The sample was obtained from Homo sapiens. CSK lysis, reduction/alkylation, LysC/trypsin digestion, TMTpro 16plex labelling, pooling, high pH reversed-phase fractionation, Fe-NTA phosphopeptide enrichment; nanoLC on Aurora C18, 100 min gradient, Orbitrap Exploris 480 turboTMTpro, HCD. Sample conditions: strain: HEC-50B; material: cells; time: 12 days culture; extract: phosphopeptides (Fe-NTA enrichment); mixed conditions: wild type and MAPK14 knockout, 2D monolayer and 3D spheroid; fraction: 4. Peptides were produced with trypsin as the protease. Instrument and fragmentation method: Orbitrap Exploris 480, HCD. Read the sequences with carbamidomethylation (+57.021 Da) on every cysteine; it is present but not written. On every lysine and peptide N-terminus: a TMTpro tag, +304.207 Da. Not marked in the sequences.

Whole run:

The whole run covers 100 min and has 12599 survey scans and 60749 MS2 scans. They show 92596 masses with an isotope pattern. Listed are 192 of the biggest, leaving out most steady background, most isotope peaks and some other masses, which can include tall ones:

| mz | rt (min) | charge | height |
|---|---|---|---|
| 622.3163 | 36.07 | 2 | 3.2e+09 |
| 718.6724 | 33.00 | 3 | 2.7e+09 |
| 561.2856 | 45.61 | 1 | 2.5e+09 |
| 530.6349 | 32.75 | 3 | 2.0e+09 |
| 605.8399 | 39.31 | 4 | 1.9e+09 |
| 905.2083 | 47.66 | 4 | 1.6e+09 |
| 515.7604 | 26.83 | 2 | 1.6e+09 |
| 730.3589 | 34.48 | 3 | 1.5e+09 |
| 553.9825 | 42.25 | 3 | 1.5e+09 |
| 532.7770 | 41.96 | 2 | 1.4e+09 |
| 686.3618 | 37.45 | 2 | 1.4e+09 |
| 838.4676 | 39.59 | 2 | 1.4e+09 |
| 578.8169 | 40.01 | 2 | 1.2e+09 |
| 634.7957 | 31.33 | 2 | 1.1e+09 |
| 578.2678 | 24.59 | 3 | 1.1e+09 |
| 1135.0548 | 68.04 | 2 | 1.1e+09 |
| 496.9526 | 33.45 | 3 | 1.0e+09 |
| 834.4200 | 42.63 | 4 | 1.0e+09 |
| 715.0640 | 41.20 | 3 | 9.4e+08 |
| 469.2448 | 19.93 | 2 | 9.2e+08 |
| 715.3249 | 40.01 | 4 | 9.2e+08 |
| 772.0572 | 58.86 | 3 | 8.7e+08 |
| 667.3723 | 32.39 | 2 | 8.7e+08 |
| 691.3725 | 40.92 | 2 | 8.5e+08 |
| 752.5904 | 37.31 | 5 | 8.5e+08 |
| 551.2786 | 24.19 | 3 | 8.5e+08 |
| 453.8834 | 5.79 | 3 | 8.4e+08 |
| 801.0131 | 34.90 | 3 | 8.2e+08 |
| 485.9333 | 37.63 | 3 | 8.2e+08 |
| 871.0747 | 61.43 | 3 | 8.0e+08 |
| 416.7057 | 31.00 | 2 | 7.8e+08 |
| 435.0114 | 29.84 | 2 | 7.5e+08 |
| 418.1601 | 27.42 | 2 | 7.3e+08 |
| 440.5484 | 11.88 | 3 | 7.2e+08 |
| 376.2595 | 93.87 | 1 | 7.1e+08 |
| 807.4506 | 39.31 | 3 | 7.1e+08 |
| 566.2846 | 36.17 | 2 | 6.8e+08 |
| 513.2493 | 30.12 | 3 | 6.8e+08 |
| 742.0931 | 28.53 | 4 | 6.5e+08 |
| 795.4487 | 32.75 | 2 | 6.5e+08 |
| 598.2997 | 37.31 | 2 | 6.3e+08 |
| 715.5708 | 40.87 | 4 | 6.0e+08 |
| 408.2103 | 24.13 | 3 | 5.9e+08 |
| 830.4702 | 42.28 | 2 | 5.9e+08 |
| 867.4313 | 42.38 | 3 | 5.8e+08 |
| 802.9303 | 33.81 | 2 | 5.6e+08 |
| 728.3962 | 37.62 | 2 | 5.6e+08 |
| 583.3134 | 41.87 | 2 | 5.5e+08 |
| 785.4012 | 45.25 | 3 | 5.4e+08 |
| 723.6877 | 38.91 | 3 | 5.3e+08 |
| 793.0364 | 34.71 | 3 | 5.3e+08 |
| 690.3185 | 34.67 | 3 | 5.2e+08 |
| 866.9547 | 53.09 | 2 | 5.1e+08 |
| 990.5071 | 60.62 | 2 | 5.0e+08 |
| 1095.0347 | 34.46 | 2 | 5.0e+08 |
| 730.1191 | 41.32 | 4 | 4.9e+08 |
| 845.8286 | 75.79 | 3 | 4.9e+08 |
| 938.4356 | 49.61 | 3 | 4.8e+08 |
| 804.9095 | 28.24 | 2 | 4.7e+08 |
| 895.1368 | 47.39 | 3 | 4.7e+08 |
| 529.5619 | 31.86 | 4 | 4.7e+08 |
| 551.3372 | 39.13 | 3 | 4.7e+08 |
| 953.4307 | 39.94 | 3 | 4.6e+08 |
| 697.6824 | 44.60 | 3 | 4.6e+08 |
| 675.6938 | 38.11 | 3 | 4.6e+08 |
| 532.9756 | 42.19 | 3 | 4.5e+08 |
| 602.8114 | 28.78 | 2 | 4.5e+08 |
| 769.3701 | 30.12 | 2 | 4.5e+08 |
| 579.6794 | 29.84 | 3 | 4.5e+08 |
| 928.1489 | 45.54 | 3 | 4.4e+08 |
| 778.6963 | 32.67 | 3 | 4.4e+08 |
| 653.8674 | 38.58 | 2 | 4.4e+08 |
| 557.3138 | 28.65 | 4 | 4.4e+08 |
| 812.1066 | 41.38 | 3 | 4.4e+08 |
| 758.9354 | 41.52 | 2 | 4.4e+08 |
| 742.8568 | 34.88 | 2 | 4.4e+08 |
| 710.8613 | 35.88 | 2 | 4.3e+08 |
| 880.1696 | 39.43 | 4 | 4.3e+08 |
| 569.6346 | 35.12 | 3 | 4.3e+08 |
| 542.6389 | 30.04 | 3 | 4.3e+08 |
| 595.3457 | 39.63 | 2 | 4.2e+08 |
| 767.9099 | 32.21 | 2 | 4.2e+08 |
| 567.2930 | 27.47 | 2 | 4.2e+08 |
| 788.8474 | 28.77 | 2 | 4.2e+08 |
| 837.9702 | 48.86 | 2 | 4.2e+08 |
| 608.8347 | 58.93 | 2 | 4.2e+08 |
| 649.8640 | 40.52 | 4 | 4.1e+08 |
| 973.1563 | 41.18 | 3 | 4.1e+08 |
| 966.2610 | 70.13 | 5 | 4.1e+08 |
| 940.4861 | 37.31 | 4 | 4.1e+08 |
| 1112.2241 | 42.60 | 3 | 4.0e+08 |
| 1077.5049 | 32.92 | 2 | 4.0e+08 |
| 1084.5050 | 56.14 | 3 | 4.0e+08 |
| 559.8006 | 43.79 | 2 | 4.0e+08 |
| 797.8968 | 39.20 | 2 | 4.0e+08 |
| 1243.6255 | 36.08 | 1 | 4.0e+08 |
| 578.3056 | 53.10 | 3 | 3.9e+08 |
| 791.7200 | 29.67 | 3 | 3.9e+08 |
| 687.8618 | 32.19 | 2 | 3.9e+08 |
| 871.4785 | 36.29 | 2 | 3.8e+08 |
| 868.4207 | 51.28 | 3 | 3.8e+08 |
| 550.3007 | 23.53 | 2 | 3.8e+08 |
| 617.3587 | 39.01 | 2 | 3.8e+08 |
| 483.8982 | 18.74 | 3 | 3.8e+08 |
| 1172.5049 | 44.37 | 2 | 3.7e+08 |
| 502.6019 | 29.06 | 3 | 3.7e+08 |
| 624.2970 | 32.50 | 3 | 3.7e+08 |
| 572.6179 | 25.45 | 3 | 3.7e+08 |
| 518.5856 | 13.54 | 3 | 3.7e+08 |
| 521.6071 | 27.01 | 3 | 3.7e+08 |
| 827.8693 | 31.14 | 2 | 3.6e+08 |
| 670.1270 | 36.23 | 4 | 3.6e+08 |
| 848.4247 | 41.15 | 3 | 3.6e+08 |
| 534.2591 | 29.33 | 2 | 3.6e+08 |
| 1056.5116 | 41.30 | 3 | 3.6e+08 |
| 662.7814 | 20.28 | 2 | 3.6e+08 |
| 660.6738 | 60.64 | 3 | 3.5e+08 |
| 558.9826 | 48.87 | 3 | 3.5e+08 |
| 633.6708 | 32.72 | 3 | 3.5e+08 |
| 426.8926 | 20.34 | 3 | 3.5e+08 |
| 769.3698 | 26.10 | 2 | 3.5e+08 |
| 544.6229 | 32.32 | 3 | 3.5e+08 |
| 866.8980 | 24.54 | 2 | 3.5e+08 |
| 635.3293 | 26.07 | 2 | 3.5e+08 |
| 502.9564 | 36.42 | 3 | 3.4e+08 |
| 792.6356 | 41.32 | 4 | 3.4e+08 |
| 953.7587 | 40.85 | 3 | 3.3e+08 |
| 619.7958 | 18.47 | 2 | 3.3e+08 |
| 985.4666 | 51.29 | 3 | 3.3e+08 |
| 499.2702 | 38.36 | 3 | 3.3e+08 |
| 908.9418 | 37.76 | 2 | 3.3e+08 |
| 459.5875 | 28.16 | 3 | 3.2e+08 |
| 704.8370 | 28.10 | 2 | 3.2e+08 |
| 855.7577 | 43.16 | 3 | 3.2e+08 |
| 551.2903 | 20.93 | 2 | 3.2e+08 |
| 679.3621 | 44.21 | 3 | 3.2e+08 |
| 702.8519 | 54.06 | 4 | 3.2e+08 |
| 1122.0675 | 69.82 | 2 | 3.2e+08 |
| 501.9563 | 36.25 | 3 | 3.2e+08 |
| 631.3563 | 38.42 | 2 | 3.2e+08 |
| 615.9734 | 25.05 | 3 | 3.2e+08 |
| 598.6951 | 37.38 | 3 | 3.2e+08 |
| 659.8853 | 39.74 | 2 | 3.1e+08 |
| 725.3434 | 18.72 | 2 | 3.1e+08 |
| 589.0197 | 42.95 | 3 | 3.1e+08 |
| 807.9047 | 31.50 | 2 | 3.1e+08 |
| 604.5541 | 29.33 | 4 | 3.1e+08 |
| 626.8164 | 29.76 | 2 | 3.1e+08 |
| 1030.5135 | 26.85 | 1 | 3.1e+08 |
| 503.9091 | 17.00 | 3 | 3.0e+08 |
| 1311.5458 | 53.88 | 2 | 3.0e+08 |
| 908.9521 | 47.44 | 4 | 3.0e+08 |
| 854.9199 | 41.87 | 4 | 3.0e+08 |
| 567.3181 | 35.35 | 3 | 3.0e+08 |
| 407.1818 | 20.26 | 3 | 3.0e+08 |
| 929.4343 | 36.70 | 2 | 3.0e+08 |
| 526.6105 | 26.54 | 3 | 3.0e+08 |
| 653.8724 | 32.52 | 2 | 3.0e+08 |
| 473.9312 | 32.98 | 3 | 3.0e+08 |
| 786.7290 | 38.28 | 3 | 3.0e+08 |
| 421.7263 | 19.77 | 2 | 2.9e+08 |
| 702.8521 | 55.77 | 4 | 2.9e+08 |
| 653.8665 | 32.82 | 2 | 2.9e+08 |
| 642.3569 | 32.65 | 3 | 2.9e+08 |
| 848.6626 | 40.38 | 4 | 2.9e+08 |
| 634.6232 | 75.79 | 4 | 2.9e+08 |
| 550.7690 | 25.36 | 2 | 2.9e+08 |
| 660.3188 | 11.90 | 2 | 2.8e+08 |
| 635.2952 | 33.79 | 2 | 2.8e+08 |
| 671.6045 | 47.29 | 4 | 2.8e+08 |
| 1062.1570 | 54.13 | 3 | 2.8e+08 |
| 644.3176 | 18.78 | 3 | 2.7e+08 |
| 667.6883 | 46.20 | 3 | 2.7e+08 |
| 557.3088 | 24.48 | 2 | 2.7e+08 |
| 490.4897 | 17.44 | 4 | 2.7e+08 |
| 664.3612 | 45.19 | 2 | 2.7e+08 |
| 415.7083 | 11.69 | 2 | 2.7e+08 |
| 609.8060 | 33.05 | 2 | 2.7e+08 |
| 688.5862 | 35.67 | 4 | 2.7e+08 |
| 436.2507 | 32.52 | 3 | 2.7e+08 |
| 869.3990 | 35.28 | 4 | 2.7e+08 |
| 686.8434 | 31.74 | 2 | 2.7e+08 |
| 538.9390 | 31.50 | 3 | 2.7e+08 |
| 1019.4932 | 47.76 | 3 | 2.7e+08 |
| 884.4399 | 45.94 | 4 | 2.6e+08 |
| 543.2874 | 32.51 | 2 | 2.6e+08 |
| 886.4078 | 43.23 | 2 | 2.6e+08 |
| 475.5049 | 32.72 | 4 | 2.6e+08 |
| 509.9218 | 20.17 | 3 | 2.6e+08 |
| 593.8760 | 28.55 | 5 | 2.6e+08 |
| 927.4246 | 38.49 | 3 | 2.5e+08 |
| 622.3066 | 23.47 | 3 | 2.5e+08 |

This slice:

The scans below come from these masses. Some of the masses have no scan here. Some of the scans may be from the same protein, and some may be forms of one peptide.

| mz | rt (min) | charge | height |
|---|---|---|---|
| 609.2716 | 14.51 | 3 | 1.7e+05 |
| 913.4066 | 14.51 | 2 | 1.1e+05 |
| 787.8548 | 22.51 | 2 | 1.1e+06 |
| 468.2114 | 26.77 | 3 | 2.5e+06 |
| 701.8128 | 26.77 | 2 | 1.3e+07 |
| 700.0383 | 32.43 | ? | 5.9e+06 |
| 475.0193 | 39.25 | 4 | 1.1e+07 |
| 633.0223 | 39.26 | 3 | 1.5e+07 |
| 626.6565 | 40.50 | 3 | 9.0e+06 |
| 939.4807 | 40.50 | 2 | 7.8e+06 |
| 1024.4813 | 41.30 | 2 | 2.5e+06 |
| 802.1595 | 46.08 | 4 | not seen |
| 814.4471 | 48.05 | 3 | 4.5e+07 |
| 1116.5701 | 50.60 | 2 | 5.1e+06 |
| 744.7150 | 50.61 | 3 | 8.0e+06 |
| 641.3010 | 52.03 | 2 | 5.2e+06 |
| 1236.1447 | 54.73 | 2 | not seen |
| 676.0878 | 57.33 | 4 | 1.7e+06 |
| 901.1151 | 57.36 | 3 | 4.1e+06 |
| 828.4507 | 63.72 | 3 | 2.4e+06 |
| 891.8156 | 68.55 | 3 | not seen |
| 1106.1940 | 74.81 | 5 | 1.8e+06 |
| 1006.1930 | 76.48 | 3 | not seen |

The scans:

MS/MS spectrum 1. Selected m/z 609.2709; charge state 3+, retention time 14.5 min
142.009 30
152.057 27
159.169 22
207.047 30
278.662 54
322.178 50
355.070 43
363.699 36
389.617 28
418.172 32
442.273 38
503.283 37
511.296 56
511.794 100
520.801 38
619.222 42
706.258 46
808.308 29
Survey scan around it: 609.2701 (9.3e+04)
Suggested sequence: HNSTTSSTSSGGY(+79.97)R
Confidence: 0.85
Other candidates: something unlisted [0.15]
Fragment annotation: b2^2+ (278.662), b3^2+ (322.178), b4-18^2+ (363.699), b1 (442.273), y5 (619.222), y6 (706.258)

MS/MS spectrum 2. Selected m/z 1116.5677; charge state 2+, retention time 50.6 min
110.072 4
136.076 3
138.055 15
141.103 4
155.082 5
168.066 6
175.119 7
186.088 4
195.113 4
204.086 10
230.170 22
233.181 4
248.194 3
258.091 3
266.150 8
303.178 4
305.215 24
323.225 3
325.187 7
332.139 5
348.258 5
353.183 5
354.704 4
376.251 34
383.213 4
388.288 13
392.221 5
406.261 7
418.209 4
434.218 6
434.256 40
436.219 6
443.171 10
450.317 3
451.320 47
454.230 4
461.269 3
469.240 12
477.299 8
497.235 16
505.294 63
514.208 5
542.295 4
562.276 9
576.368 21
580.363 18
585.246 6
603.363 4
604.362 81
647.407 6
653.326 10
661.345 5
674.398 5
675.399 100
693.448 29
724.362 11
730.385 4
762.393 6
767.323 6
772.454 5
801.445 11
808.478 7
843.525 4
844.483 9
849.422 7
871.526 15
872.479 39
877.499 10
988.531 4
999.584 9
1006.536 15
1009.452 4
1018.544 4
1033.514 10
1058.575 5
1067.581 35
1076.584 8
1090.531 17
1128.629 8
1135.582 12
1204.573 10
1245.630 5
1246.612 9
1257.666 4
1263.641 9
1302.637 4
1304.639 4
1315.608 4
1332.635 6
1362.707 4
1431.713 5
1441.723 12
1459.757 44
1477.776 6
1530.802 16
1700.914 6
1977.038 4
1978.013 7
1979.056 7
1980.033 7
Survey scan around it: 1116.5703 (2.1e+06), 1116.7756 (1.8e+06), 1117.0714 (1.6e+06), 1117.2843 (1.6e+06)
Suggested sequence: EAVAPVQEES(+79.97)DLEK
Confidence: 0.99
Fragment annotation: whole tag (305.215), internal PVQ (325.187), a1 (406.261), b1 (434.256), y1 (451.320), internal PVQE (454.230), a2 (477.299), b2 (505.294), a3 (576.368), y2 (580.363), b3 (604.362), a4 (647.407), b4 (675.399), y3 (693.448), y10-98^2+ (730.385), b5 (772.454), y4 (808.478), a6 (843.525), b6 (871.526), y5-98 (877.499), b7 (999.584), y6-98 (1006.536), prec-98^2+ (1067.581), b8 (1128.629), y7-98 (1135.582), b9 (1257.666), y8-98 (1263.641), y9-98 (1362.707), b11-98 (1441.723), y10-98 (1459.757), y11-98 (1530.802), y13-98 (1700.914)

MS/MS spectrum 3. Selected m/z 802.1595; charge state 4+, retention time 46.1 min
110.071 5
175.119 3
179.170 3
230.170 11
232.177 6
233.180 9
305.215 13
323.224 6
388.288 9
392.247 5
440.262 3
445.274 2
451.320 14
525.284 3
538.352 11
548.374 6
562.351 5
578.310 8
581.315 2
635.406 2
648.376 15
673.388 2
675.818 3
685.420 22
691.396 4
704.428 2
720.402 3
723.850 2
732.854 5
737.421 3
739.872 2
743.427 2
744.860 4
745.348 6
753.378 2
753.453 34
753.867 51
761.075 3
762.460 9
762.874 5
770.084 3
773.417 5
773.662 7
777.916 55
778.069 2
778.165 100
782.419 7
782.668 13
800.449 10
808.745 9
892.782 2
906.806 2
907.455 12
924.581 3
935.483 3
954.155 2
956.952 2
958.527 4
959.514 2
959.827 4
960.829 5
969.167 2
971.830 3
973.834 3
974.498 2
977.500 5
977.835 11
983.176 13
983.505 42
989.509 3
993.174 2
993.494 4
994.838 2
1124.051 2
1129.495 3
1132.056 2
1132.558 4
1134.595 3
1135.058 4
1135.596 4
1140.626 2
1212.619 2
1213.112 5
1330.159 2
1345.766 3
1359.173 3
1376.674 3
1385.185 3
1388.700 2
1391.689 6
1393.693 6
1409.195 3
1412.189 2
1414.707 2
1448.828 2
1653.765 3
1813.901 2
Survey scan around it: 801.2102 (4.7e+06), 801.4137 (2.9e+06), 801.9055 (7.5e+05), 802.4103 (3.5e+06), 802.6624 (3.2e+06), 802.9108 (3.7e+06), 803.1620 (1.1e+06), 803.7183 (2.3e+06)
Suggested sequence: SGEIKGNGS(+79.97)GGSRENSTVDFSK
Confidence: 0.30
Other candidates: SGEIKGNGSGGSRENS(+79.97)TVDFSK [0.25]; SGEIKGNGSGGS(+79.97)RENSTVDFSK [0.20]; SGEIKGNGSGGSRENST(+79.97)VDFSK [0.15]
Fragment annotation, taking the likeliest candidate: whole tag (305.215), b1 (392.247), y1 (451.320), y2 (538.352), b5^2+ (562.351), b3 (578.310), b4-18 (673.388), y3 (685.420), b4 (691.396), y4 (800.449), y15-98^2+ (907.455), y15-98 (1813.901)

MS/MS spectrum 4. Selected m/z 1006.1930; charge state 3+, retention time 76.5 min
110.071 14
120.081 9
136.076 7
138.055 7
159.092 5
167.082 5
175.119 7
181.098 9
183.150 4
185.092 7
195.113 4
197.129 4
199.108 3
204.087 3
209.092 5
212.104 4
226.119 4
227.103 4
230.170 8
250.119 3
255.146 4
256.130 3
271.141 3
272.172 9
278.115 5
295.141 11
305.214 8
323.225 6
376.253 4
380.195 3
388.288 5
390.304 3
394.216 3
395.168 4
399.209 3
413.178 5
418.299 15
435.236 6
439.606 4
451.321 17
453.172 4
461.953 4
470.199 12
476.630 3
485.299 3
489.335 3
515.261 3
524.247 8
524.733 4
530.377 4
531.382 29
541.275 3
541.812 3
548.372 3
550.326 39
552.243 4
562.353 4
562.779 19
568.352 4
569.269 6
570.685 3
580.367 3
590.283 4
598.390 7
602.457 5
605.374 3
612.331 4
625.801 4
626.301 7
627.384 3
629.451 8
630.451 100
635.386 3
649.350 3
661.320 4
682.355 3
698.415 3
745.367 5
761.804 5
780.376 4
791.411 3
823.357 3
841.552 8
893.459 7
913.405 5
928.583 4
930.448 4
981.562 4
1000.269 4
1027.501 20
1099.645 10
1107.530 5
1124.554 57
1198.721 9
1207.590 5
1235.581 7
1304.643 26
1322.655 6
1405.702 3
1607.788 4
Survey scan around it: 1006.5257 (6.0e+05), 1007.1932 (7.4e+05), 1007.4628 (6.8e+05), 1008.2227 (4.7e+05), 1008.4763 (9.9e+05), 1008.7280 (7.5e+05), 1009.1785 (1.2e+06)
Suggested sequence: LIVPNSNGVITTT(+79.97)PTPPGQYFYPR
Confidence: 0.45
Other candidates: LIVPNSNGVITTTPT(+79.97)PPGQYFYPR [0.45]; LIVPNSNGVITT(+79.97)TPTPPGQYFYPR [0.05]
Fragment annotation, taking the likeliest candidate: imm F (120.081), imm Y (136.076), y1 (175.119), internal PT-18 (181.098), internal PP (195.113), internal VP (197.129), internal PT (199.108), internal PN (212.104), y2-17 (255.146), internal NGV (271.141), y2 (272.172), whole tag (305.214), internal PPGQ (380.195), a1 (390.304), internal PNSN (413.178), b1 (418.299), y3 (435.236), internal PNSNG (470.199), b2 (531.382), y9^2+ (562.779), internal PNSNGV (569.269), a3 (602.457), b3 (630.451), y5 (745.367), b5 (841.552), b6 (928.583), y7 (930.448), y8 (1027.501), b8 (1099.645), y9-17 (1107.530), y9 (1124.554), b9 (1198.721), y10-18 (1207.590), y11-18 (1304.643), y11 (1322.655), y12-98 (1405.702), y14-98 (1607.788)

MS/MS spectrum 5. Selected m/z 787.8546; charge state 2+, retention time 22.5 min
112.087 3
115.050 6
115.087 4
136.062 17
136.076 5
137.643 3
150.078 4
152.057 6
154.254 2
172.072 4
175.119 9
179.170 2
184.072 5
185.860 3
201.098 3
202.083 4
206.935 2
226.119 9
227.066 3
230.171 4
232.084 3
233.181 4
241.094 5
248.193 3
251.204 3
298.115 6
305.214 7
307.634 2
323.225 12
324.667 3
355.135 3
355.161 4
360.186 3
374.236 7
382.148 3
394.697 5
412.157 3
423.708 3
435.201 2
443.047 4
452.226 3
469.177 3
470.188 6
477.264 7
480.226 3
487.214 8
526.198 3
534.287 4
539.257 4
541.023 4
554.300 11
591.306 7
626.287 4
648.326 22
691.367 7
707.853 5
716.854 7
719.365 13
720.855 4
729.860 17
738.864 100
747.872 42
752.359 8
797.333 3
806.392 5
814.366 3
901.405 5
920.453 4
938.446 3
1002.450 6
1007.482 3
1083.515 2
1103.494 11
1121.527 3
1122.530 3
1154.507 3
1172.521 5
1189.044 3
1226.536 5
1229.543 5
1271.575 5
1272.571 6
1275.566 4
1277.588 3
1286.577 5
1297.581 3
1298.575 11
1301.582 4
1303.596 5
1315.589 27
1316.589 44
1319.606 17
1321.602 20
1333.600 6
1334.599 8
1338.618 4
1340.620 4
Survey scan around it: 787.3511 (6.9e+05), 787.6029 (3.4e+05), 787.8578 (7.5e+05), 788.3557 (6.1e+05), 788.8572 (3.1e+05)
Suggested sequence: S(+79.97)TTSSTSSGGYR
Confidence: 0.95
Fragment annotation: imm R-17 (112.087), imm Y (136.076), y1 (175.119), internal SGG-18 (184.072), internal SGG (202.083), whole tag (305.214), y4-17 (435.201), y4 (452.226), y5 (539.257), y6 (626.287), prec-98^2+ (738.864), y8 (814.366), y9 (901.405), y10 (1002.450), y11 (1103.494)

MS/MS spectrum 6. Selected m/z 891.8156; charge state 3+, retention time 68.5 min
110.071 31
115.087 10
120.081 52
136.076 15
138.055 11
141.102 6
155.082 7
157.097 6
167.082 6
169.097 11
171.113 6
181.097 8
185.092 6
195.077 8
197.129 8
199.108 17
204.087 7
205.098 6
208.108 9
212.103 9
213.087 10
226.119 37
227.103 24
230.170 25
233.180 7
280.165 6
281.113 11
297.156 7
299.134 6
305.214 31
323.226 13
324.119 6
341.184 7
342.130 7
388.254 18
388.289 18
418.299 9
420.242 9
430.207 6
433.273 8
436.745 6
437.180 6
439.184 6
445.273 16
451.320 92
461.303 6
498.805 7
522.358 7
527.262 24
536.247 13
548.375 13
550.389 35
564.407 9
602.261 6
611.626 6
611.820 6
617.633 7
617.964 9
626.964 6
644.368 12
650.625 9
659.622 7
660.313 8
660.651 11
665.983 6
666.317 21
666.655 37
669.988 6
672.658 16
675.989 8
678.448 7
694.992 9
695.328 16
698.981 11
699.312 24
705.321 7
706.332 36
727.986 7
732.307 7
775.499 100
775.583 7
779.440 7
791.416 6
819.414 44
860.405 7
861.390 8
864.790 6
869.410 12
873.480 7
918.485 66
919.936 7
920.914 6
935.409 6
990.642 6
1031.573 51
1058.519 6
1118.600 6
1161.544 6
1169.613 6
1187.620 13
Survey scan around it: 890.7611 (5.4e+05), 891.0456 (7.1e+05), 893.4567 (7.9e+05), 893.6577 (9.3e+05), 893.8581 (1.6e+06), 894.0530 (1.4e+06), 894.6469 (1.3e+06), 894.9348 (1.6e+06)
Suggested sequence: DNGDLVLSS(+79.97)PSNVTLPQVK picked at isotope +2
Confidence: 0.65
Other candidates: DNGDLVLSSPSNVT(+79.97)LPQVK picked at isotope +2 [0.20]; DNGDLVLSSPS(+79.97)NVTLPQVK picked at isotope +2 [0.10]
Fragment annotation, taking the likeliest candidate: internal PSN (299.134), whole tag (305.214), y4^2+ (388.254), b1 (420.242), y1 (451.320), y2 (550.389), y3 (678.448), b4 (706.332), y4 (775.499), a5 (791.416), b5 (819.414), b6 (918.485), b7 (1031.573), b8 (1118.600), b9-98 (1187.620)

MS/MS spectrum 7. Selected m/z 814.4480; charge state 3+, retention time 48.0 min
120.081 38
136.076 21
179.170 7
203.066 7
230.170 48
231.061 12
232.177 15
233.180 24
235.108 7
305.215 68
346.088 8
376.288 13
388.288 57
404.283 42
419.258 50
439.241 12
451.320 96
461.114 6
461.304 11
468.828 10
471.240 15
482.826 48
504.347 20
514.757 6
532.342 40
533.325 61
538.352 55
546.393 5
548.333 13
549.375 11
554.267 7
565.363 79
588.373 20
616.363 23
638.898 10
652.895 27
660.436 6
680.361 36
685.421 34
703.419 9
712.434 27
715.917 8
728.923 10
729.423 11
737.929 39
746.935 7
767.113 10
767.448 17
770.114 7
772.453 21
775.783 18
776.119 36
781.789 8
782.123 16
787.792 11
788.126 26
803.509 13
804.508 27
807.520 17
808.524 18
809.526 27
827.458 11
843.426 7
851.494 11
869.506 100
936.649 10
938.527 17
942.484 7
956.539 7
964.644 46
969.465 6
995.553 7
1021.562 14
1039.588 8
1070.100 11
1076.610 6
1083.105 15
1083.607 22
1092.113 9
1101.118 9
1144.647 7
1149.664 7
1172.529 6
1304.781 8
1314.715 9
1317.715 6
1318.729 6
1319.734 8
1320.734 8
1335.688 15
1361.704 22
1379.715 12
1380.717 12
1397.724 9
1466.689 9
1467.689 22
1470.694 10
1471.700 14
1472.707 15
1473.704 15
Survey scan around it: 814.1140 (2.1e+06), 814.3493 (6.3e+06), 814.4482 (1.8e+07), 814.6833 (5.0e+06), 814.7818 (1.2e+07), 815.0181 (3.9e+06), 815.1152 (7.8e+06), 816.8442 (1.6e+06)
Suggested sequence: NIKPNETS(+79.97)PSFSK
Confidence: 0.95
Fragment annotation: imm F (120.081), whole tag (305.215), b1 (419.258), y1 (451.320), b3^2+ (482.826), a2 (504.347), b2 (532.342), y2 (538.352), b5^2+ (588.373), b6^2+ (652.895), y3 (685.421), b7^2+ (703.419), b8-98^2+ (737.929), y4 (772.453), prec-98^3+ (781.789), prec-98^3+ iso1 (782.123), y5-18 (851.494), y5 (869.506), a3 (936.649), y6-98 (938.527), b3 (964.644), b6 (1304.781), y10-98 (1379.715), y10-98 iso1 (1380.717)

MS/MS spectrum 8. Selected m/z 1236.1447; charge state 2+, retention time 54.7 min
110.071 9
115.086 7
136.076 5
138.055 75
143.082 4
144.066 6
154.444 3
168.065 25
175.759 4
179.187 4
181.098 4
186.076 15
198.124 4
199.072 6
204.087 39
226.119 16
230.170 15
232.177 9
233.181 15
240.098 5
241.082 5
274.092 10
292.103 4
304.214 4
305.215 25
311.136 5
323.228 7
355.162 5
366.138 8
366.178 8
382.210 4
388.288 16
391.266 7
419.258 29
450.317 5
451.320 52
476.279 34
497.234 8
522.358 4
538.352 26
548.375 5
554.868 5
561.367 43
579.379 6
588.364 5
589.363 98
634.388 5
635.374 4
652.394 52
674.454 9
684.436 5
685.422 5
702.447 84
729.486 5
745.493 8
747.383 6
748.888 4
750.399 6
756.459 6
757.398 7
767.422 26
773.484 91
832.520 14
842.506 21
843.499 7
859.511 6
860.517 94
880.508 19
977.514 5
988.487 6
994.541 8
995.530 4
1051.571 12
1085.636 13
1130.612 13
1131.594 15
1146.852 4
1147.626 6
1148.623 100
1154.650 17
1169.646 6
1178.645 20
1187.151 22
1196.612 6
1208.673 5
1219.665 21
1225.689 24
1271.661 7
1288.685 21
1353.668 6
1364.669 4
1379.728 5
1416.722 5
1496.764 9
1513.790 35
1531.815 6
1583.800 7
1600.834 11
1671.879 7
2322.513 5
Suggested sequence: NGILASPQS(+79.97)APGNLDNSK
Confidence: 0.99
Fragment annotation: internal PQ-28 (198.124), internal PQ (226.119), whole tag (305.215), internal PGNL (382.210), a1 (391.266), b1 (419.258), y1 (451.320), b2 (476.279), internal PGNLD (497.234), y2 (538.352), a3 (561.367), b3 (589.363), y3-18 (634.388), y3-17 (635.374), y3 (652.394), a4 (674.454), b4-18 (684.436), b4-17 (685.422), b4 (702.447), a5 (745.493), y4-17 (750.399), b5-17 (756.459), y12-98^2+ (757.398), y4 (767.422), b5 (773.484), a6 (832.520), b6-18 (842.506), b6 (860.517), y5 (880.508), y6-17 (977.514), y6 (994.541), y7 (1051.571), b8 (1085.636), y8-18 (1130.612), y8-17 (1131.594), y8 (1148.623), b9-98 (1154.650), prec-98^2+ (1187.151), y9 (1219.665), b10-98 (1225.689), y10-98 (1288.685), y12-98 (1513.790), y13-98 (1600.834)

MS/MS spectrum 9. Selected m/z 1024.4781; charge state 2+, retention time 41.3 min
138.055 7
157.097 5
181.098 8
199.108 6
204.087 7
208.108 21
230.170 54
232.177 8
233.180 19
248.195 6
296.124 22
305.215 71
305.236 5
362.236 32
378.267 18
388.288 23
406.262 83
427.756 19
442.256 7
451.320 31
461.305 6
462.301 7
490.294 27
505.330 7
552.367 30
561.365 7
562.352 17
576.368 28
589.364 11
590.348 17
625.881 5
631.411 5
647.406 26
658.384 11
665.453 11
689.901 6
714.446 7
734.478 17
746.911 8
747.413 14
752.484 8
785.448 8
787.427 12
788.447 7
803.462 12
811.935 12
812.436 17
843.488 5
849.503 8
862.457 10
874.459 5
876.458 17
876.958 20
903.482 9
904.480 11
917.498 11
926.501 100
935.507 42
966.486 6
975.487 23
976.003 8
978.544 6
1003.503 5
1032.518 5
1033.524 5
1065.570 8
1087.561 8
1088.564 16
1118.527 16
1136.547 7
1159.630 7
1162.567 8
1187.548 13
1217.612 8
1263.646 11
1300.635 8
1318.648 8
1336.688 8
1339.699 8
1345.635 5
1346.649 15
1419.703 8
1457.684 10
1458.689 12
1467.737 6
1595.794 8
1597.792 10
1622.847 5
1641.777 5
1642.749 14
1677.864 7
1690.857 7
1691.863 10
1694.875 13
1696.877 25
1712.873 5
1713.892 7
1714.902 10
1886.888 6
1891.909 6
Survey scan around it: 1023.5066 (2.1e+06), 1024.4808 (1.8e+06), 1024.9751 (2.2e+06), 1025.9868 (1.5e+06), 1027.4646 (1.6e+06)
Suggested sequence: GQVS(+79.97)ESEDS(+79.97)ITK
Confidence: 0.95
Fragment annotation: whole tag (305.215), b1 (362.236), y1 (451.320), a2 (462.301), b2 (490.294), y2 (552.367), a3 (561.365), b3 (589.364), b4-98 (658.384), y3 (665.453), y4-98 (734.478), b5-98 (787.427), y5-98 (849.503), b6-98 (874.459), prec-98^2+ (975.487), y6-98 (978.544), b7-98 (1003.503), y7-98 (1065.570), b8-98 (1118.527)

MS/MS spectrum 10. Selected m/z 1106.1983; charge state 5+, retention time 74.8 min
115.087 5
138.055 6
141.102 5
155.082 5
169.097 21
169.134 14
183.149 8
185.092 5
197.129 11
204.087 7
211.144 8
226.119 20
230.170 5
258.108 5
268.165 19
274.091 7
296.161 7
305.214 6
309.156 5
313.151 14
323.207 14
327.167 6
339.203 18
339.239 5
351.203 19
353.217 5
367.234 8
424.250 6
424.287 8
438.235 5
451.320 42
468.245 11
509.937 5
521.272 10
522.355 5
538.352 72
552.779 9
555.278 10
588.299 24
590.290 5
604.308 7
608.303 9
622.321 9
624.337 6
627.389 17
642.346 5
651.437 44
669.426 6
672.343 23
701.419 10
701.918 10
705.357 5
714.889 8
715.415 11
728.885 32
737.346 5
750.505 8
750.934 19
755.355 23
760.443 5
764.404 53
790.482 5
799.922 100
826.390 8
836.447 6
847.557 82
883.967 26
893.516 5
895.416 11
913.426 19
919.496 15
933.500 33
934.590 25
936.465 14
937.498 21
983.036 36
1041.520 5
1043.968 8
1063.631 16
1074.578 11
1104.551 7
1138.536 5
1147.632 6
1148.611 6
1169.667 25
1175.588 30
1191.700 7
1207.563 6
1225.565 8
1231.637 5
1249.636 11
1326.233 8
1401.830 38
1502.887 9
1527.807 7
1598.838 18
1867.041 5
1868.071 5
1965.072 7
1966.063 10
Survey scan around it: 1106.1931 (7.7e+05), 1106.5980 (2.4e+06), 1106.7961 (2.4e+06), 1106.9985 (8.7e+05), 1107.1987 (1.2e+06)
Suggested sequence: LEDPTEVTPGLSFFNPVCATPNSKILKEM(+15.99)CDVEQVLSK picked at isotope +1
Confidence: 0.50
Other candidates: something unlisted [0.50]
Fragment annotation: whole tag (305.214), y1 (451.320), y2 (538.352), y3 (651.437), y4 (750.505)

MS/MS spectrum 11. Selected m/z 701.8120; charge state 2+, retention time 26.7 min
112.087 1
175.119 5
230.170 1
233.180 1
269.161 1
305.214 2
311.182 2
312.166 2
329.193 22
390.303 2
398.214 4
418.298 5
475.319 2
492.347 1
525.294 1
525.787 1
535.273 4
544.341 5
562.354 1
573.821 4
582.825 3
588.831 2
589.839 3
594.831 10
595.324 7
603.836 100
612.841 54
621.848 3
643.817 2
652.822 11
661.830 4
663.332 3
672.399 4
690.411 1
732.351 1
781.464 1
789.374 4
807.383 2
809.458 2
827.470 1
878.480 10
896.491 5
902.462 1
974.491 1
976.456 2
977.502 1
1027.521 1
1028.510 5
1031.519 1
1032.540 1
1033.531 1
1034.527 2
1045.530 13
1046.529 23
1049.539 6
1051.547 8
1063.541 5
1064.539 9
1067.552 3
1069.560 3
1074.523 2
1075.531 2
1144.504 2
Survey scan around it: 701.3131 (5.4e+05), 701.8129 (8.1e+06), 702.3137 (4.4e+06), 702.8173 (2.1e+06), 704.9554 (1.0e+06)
Suggested sequence: LGS(+79.97)QHS(+79.97)PGR
Confidence: 0.99
Fragment annotation: imm R-17 (112.087), y1 (175.119), whole tag (305.214), y3-18 (311.182), y3-17 (312.166), y3 (329.193), a1 (390.303), y4-98 (398.214), b1 (418.298), b2 (475.319), y5-98 (535.273), b3-98 (544.341), prec-98^2+ (652.822), y6-98 (663.332), b4-98 (672.399), b5-98 (809.458), b6-98 (976.456)

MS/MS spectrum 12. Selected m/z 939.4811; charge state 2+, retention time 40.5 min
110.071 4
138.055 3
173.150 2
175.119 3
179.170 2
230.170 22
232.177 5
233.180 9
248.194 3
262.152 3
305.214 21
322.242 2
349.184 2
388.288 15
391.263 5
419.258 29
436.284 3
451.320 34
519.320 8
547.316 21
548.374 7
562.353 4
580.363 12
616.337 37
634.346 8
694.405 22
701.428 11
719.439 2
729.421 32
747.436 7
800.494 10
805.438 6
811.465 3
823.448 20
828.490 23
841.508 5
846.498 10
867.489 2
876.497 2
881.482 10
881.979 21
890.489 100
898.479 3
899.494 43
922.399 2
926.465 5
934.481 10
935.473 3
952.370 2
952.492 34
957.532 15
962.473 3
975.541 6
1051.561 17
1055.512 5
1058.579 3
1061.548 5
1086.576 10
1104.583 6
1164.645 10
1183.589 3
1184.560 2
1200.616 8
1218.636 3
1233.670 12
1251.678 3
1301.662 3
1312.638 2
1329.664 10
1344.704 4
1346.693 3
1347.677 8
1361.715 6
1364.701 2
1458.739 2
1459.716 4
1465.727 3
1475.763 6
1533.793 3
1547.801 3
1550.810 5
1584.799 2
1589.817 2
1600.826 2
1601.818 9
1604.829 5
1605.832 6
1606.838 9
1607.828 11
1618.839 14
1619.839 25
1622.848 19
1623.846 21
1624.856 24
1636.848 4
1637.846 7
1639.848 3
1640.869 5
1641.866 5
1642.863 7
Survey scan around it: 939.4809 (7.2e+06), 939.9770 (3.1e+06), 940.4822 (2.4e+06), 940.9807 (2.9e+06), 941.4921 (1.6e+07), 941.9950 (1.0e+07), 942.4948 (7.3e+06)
Suggested sequence: NQS(+79.97)LVEENEK
Confidence: 0.99
Fragment annotation: whole tag (305.214), a1 (391.263), b1 (419.258), y1 (451.320), a2 (519.320), b2 (547.316), y2-18 (562.353), y2 (580.363), b3-98 (616.337), y3 (694.405), b4-98 (729.421), y4-18 (805.438), y4 (823.448), b5-98 (828.490), prec-98^2+ (890.489), b5 (926.465), y5-18 (934.481), y5-17 (935.473), y5 (952.492), b6-98 (957.532), y6 (1051.561), b6 (1055.512), b7-98 (1086.576), y7 (1164.645), b7 (1184.560), b8-98 (1200.616), y8-98 (1233.670), b9-98 (1329.664), y9-98 (1361.715)

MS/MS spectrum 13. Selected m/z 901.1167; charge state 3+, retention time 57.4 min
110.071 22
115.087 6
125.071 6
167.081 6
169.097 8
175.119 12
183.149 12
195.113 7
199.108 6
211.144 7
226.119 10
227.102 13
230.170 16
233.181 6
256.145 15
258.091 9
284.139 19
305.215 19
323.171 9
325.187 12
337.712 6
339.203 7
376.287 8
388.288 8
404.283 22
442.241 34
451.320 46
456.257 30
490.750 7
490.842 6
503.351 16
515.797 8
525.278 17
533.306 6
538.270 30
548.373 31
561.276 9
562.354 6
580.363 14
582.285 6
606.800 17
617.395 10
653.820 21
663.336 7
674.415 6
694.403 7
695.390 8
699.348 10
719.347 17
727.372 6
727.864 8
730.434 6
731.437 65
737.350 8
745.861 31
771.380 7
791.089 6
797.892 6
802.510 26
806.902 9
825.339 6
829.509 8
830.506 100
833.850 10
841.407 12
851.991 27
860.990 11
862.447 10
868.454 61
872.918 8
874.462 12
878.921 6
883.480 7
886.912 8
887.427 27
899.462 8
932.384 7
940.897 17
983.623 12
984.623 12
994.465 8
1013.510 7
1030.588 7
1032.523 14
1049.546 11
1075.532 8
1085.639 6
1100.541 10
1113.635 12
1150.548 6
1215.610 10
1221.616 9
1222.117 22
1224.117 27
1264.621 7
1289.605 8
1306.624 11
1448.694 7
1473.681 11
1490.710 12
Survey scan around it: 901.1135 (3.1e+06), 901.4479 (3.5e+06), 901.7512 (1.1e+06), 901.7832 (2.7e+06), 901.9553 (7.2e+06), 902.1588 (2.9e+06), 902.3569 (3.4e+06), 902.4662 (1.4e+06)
Suggested sequence: VVNGGVPWPSPCPS(+79.97)PSSRPPSR
Confidence: 0.98
Fragment annotation: y1 (175.119), whole tag (305.215), a1 (376.287), b1 (404.283), y8^2+ (442.241), y4 (456.257), b2 (503.351), y10-98^2+ (525.278), b3 (617.395), y12-98^2+ (653.820), b4 (674.415), b5 (731.437), y14-98^2+ (745.861), a6 (802.510), b6 (830.506), prec-98^3+ (868.454), y8 (883.480), y16-98^2+ (887.427), y10-98 (1049.546), a8 (1085.639), y21-98^2+ (1100.541), b8 (1113.635), y12-98 (1306.624), y14-98 (1490.710)

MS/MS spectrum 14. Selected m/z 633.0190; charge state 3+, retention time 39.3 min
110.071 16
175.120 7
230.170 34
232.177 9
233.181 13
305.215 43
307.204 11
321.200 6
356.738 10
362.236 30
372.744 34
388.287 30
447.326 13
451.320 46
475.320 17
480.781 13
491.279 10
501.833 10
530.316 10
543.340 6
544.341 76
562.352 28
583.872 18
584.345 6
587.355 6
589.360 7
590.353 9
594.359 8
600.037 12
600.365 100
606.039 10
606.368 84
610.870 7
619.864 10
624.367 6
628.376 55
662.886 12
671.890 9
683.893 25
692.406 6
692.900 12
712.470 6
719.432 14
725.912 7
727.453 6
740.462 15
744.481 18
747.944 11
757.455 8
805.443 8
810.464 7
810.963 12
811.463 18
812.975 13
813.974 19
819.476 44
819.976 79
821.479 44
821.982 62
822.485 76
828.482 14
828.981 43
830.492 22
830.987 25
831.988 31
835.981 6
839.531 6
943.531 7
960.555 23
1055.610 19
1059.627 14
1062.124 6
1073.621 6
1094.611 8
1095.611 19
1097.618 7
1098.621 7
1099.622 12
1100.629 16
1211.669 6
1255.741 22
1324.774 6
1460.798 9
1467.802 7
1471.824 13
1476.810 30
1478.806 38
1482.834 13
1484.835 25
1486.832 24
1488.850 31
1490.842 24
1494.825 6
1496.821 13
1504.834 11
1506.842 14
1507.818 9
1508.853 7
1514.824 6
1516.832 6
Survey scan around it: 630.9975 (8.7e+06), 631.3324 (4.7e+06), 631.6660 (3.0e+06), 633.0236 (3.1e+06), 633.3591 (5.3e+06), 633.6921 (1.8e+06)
Suggested sequence: GIS(+79.97)PVVSEHRK
Confidence: 0.90
Fragment annotation: imm H (110.071), whole tag (305.215), b1 (362.236), y3^2+ (372.744), a2 (447.326), y1 (451.320), b2 (475.320), y5^2+ (480.781), y6^2+ (530.316), b3-98 (544.341), prec-98^3+ (600.365), y8-17^2+ (619.864), y8^2+ (628.376), y9-98^2+ (662.886), y10-98^2+ (719.432), y3-17 (727.453), b5-98 (740.462), y3 (744.481), b6-98 (839.531), y5-17 (943.531), y5 (960.555), b8-98 (1055.610), y6 (1059.627), y8 (1255.741), y9-98 (1324.774)

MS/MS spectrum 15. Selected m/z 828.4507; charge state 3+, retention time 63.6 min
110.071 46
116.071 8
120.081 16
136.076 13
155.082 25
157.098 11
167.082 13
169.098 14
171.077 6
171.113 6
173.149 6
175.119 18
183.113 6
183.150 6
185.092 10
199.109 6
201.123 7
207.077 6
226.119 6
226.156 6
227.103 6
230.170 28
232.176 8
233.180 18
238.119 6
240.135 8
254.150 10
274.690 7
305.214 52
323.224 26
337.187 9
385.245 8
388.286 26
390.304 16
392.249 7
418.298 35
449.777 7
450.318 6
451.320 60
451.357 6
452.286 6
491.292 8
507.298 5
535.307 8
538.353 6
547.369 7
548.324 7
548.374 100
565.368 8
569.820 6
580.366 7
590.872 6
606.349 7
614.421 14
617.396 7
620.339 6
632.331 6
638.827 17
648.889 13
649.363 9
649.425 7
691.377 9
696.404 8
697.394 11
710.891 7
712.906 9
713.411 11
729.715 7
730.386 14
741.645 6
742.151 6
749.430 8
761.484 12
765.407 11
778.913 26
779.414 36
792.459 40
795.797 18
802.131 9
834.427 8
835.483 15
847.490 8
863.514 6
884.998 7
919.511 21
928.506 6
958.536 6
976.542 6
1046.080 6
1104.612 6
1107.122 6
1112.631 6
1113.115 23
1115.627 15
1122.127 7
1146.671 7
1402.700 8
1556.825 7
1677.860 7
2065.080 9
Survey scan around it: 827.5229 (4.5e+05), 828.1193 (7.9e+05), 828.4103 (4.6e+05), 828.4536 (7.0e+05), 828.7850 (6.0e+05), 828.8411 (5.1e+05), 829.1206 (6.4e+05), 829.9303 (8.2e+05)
Suggested sequence: IPVFHNGS(+79.97)TPTLGETPK
Confidence: 0.75
Other candidates: IPVFHNGST(+79.97)PTLGETPK [0.15]
Fragment annotation, taking the likeliest candidate: imm H (110.071), imm F (120.081), y2^2+ (274.690), whole tag (305.214), a1 (390.304), b1 (418.298), b5^2+ (449.777), y1 (451.320), b7^2+ (535.307), y2 (548.374), b8-98^2+ (569.820), b3 (614.421), b9-98^2+ (620.339), y3 (649.425), b4 (761.484), y5 (835.483), y8 (1146.671)

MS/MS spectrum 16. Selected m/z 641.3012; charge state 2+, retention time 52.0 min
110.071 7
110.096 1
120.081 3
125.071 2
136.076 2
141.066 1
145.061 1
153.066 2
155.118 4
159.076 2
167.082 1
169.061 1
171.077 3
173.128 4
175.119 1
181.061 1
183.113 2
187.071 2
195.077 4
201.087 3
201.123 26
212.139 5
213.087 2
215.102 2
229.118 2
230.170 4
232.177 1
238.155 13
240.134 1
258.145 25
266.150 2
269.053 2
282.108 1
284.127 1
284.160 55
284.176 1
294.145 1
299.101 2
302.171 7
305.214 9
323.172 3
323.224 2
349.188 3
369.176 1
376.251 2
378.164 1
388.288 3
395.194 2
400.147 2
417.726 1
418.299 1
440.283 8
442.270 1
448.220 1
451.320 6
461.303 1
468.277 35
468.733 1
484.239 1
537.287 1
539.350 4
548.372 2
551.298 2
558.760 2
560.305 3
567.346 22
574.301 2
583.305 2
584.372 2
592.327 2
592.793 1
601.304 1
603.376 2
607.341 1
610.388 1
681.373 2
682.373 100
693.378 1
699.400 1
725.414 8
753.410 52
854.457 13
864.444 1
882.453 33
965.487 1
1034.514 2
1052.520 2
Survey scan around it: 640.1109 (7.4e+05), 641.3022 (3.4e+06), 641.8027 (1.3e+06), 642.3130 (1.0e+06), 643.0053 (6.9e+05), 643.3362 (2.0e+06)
Suggested sequence: YVDAETS(+79.97)L
Confidence: 0.98
Fragment annotation: imm Y (136.076), internal DA-28 (159.076), internal DA (187.071), internal AE (201.087), y2-98 (201.123), internal VD (215.102), internal TS(+79.97) (269.053), y2 (299.101), y3-98 (302.171), whole tag (305.214), y3 (400.147), a1 (440.283), b1 (468.277), a2 (539.350), b2 (567.346), b3 (682.373), a4 (725.414), b4 (753.410), a5 (854.457), b5-18 (864.444), b5 (882.453), b6-18 (965.487), b7-98 (1052.520)

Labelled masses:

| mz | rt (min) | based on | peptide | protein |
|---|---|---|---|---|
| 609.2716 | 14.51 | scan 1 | HNSTTSSTSSGGY(+79.97)R | ABI1 |
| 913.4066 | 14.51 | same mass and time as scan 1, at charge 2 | HNSTTSSTSSGGY(+79.97)R | ABI1 |
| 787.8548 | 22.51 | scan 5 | S(+79.97)TTSSTSSGGYR | ABI1 |
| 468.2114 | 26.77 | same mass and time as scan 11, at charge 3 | LGS(+79.97)QHS(+79.97)PGR | ABI1 |
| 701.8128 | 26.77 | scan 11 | LGS(+79.97)QHS(+79.97)PGR | ABI1 |
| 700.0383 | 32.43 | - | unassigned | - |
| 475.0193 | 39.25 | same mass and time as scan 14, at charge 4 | GIS(+79.97)PVVSEHRK | ATXN2 |
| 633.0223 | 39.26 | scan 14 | GIS(+79.97)PVVSEHRK | ATXN2 |
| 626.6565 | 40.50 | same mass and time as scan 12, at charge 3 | NQS(+79.97)LVEENEK | KIF4A (or a close relative) |
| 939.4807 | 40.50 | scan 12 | NQS(+79.97)LVEENEK | KIF4A (or a close relative) |
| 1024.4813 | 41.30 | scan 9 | GQVS(+79.97)ESEDS(+79.97)ITK | KIF4A |
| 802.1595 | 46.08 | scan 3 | SGEIKGNGS(+79.97)GGSRENSTVDFSK (site uncertain) | SLC4A7 |
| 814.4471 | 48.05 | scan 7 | NIKPNETS(+79.97)PSFSK | ATXN2 |
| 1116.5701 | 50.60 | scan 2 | EAVAPVQEES(+79.97)DLEK | DYNC1I2 (or a close relative) |
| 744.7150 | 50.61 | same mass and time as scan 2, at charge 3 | EAVAPVQEES(+79.97)DLEK | DYNC1I2 (or a close relative) |
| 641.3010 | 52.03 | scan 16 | YVDAETS(+79.97)L | SLC4A7 |
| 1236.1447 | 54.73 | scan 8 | NGILASPQS(+79.97)APGNLDNSK | a variant or close relative of SLC4A7 |
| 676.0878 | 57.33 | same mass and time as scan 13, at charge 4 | VVNGGVPWPSPCPS(+79.97)PSSRPPSR | ATXN2 |
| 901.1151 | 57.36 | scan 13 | VVNGGVPWPSPCPS(+79.97)PSSRPPSR | ATXN2 |
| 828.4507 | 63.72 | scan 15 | IPVFHNGS(+79.97)TPTLGETPK (site uncertain) | SLC4A7 |
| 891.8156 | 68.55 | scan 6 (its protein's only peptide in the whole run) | DNGDLVLSS(+79.97)PSNVTLPQVK picked at isotope +2 (site uncertain) | NR3C1 (rests on one peptide) |
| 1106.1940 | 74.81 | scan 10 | LEDPTEVTPGLSFFNPVCATPNSKILKEM(+15.99)CDVEQVLSK picked at isotope +1 (uncertain) | KIF4A, if the peptide is right |
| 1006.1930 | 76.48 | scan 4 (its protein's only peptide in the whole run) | LIVPNSNGVITTT(+79.97)PTPPGQYFYPR (site uncertain) | JUNB (rests on one peptide) |

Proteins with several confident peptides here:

- Scans 1, 5 and 11: 3 peptides of Abl interactor 1 (ABI1, Q8IZP0). These scans cover residues 220-228 and 321-334 of its 508 residues.
- Scans 3, 8, 15 and 16: 4 peptides of Sodium bicarbonate cotransporter 3 (SLC4A7, Q9Y6M7) or of its close relatives.
- Scans 7, 13 and 14: 3 peptides of Ataxin-2 (ATXN2, Q99700). These scans cover residues 545-566, 765-777 and 782-792 of its 1313 residues.
- Scans 9 and 12: 2 peptides of Chromosome-associated kinesin KIF4A (KIF4A, O95239). These scans cover residues 392-401 and 807-818 of its 1232 residues. 1 of the peptides could also come from a close relative. Scan 10 may belong here too.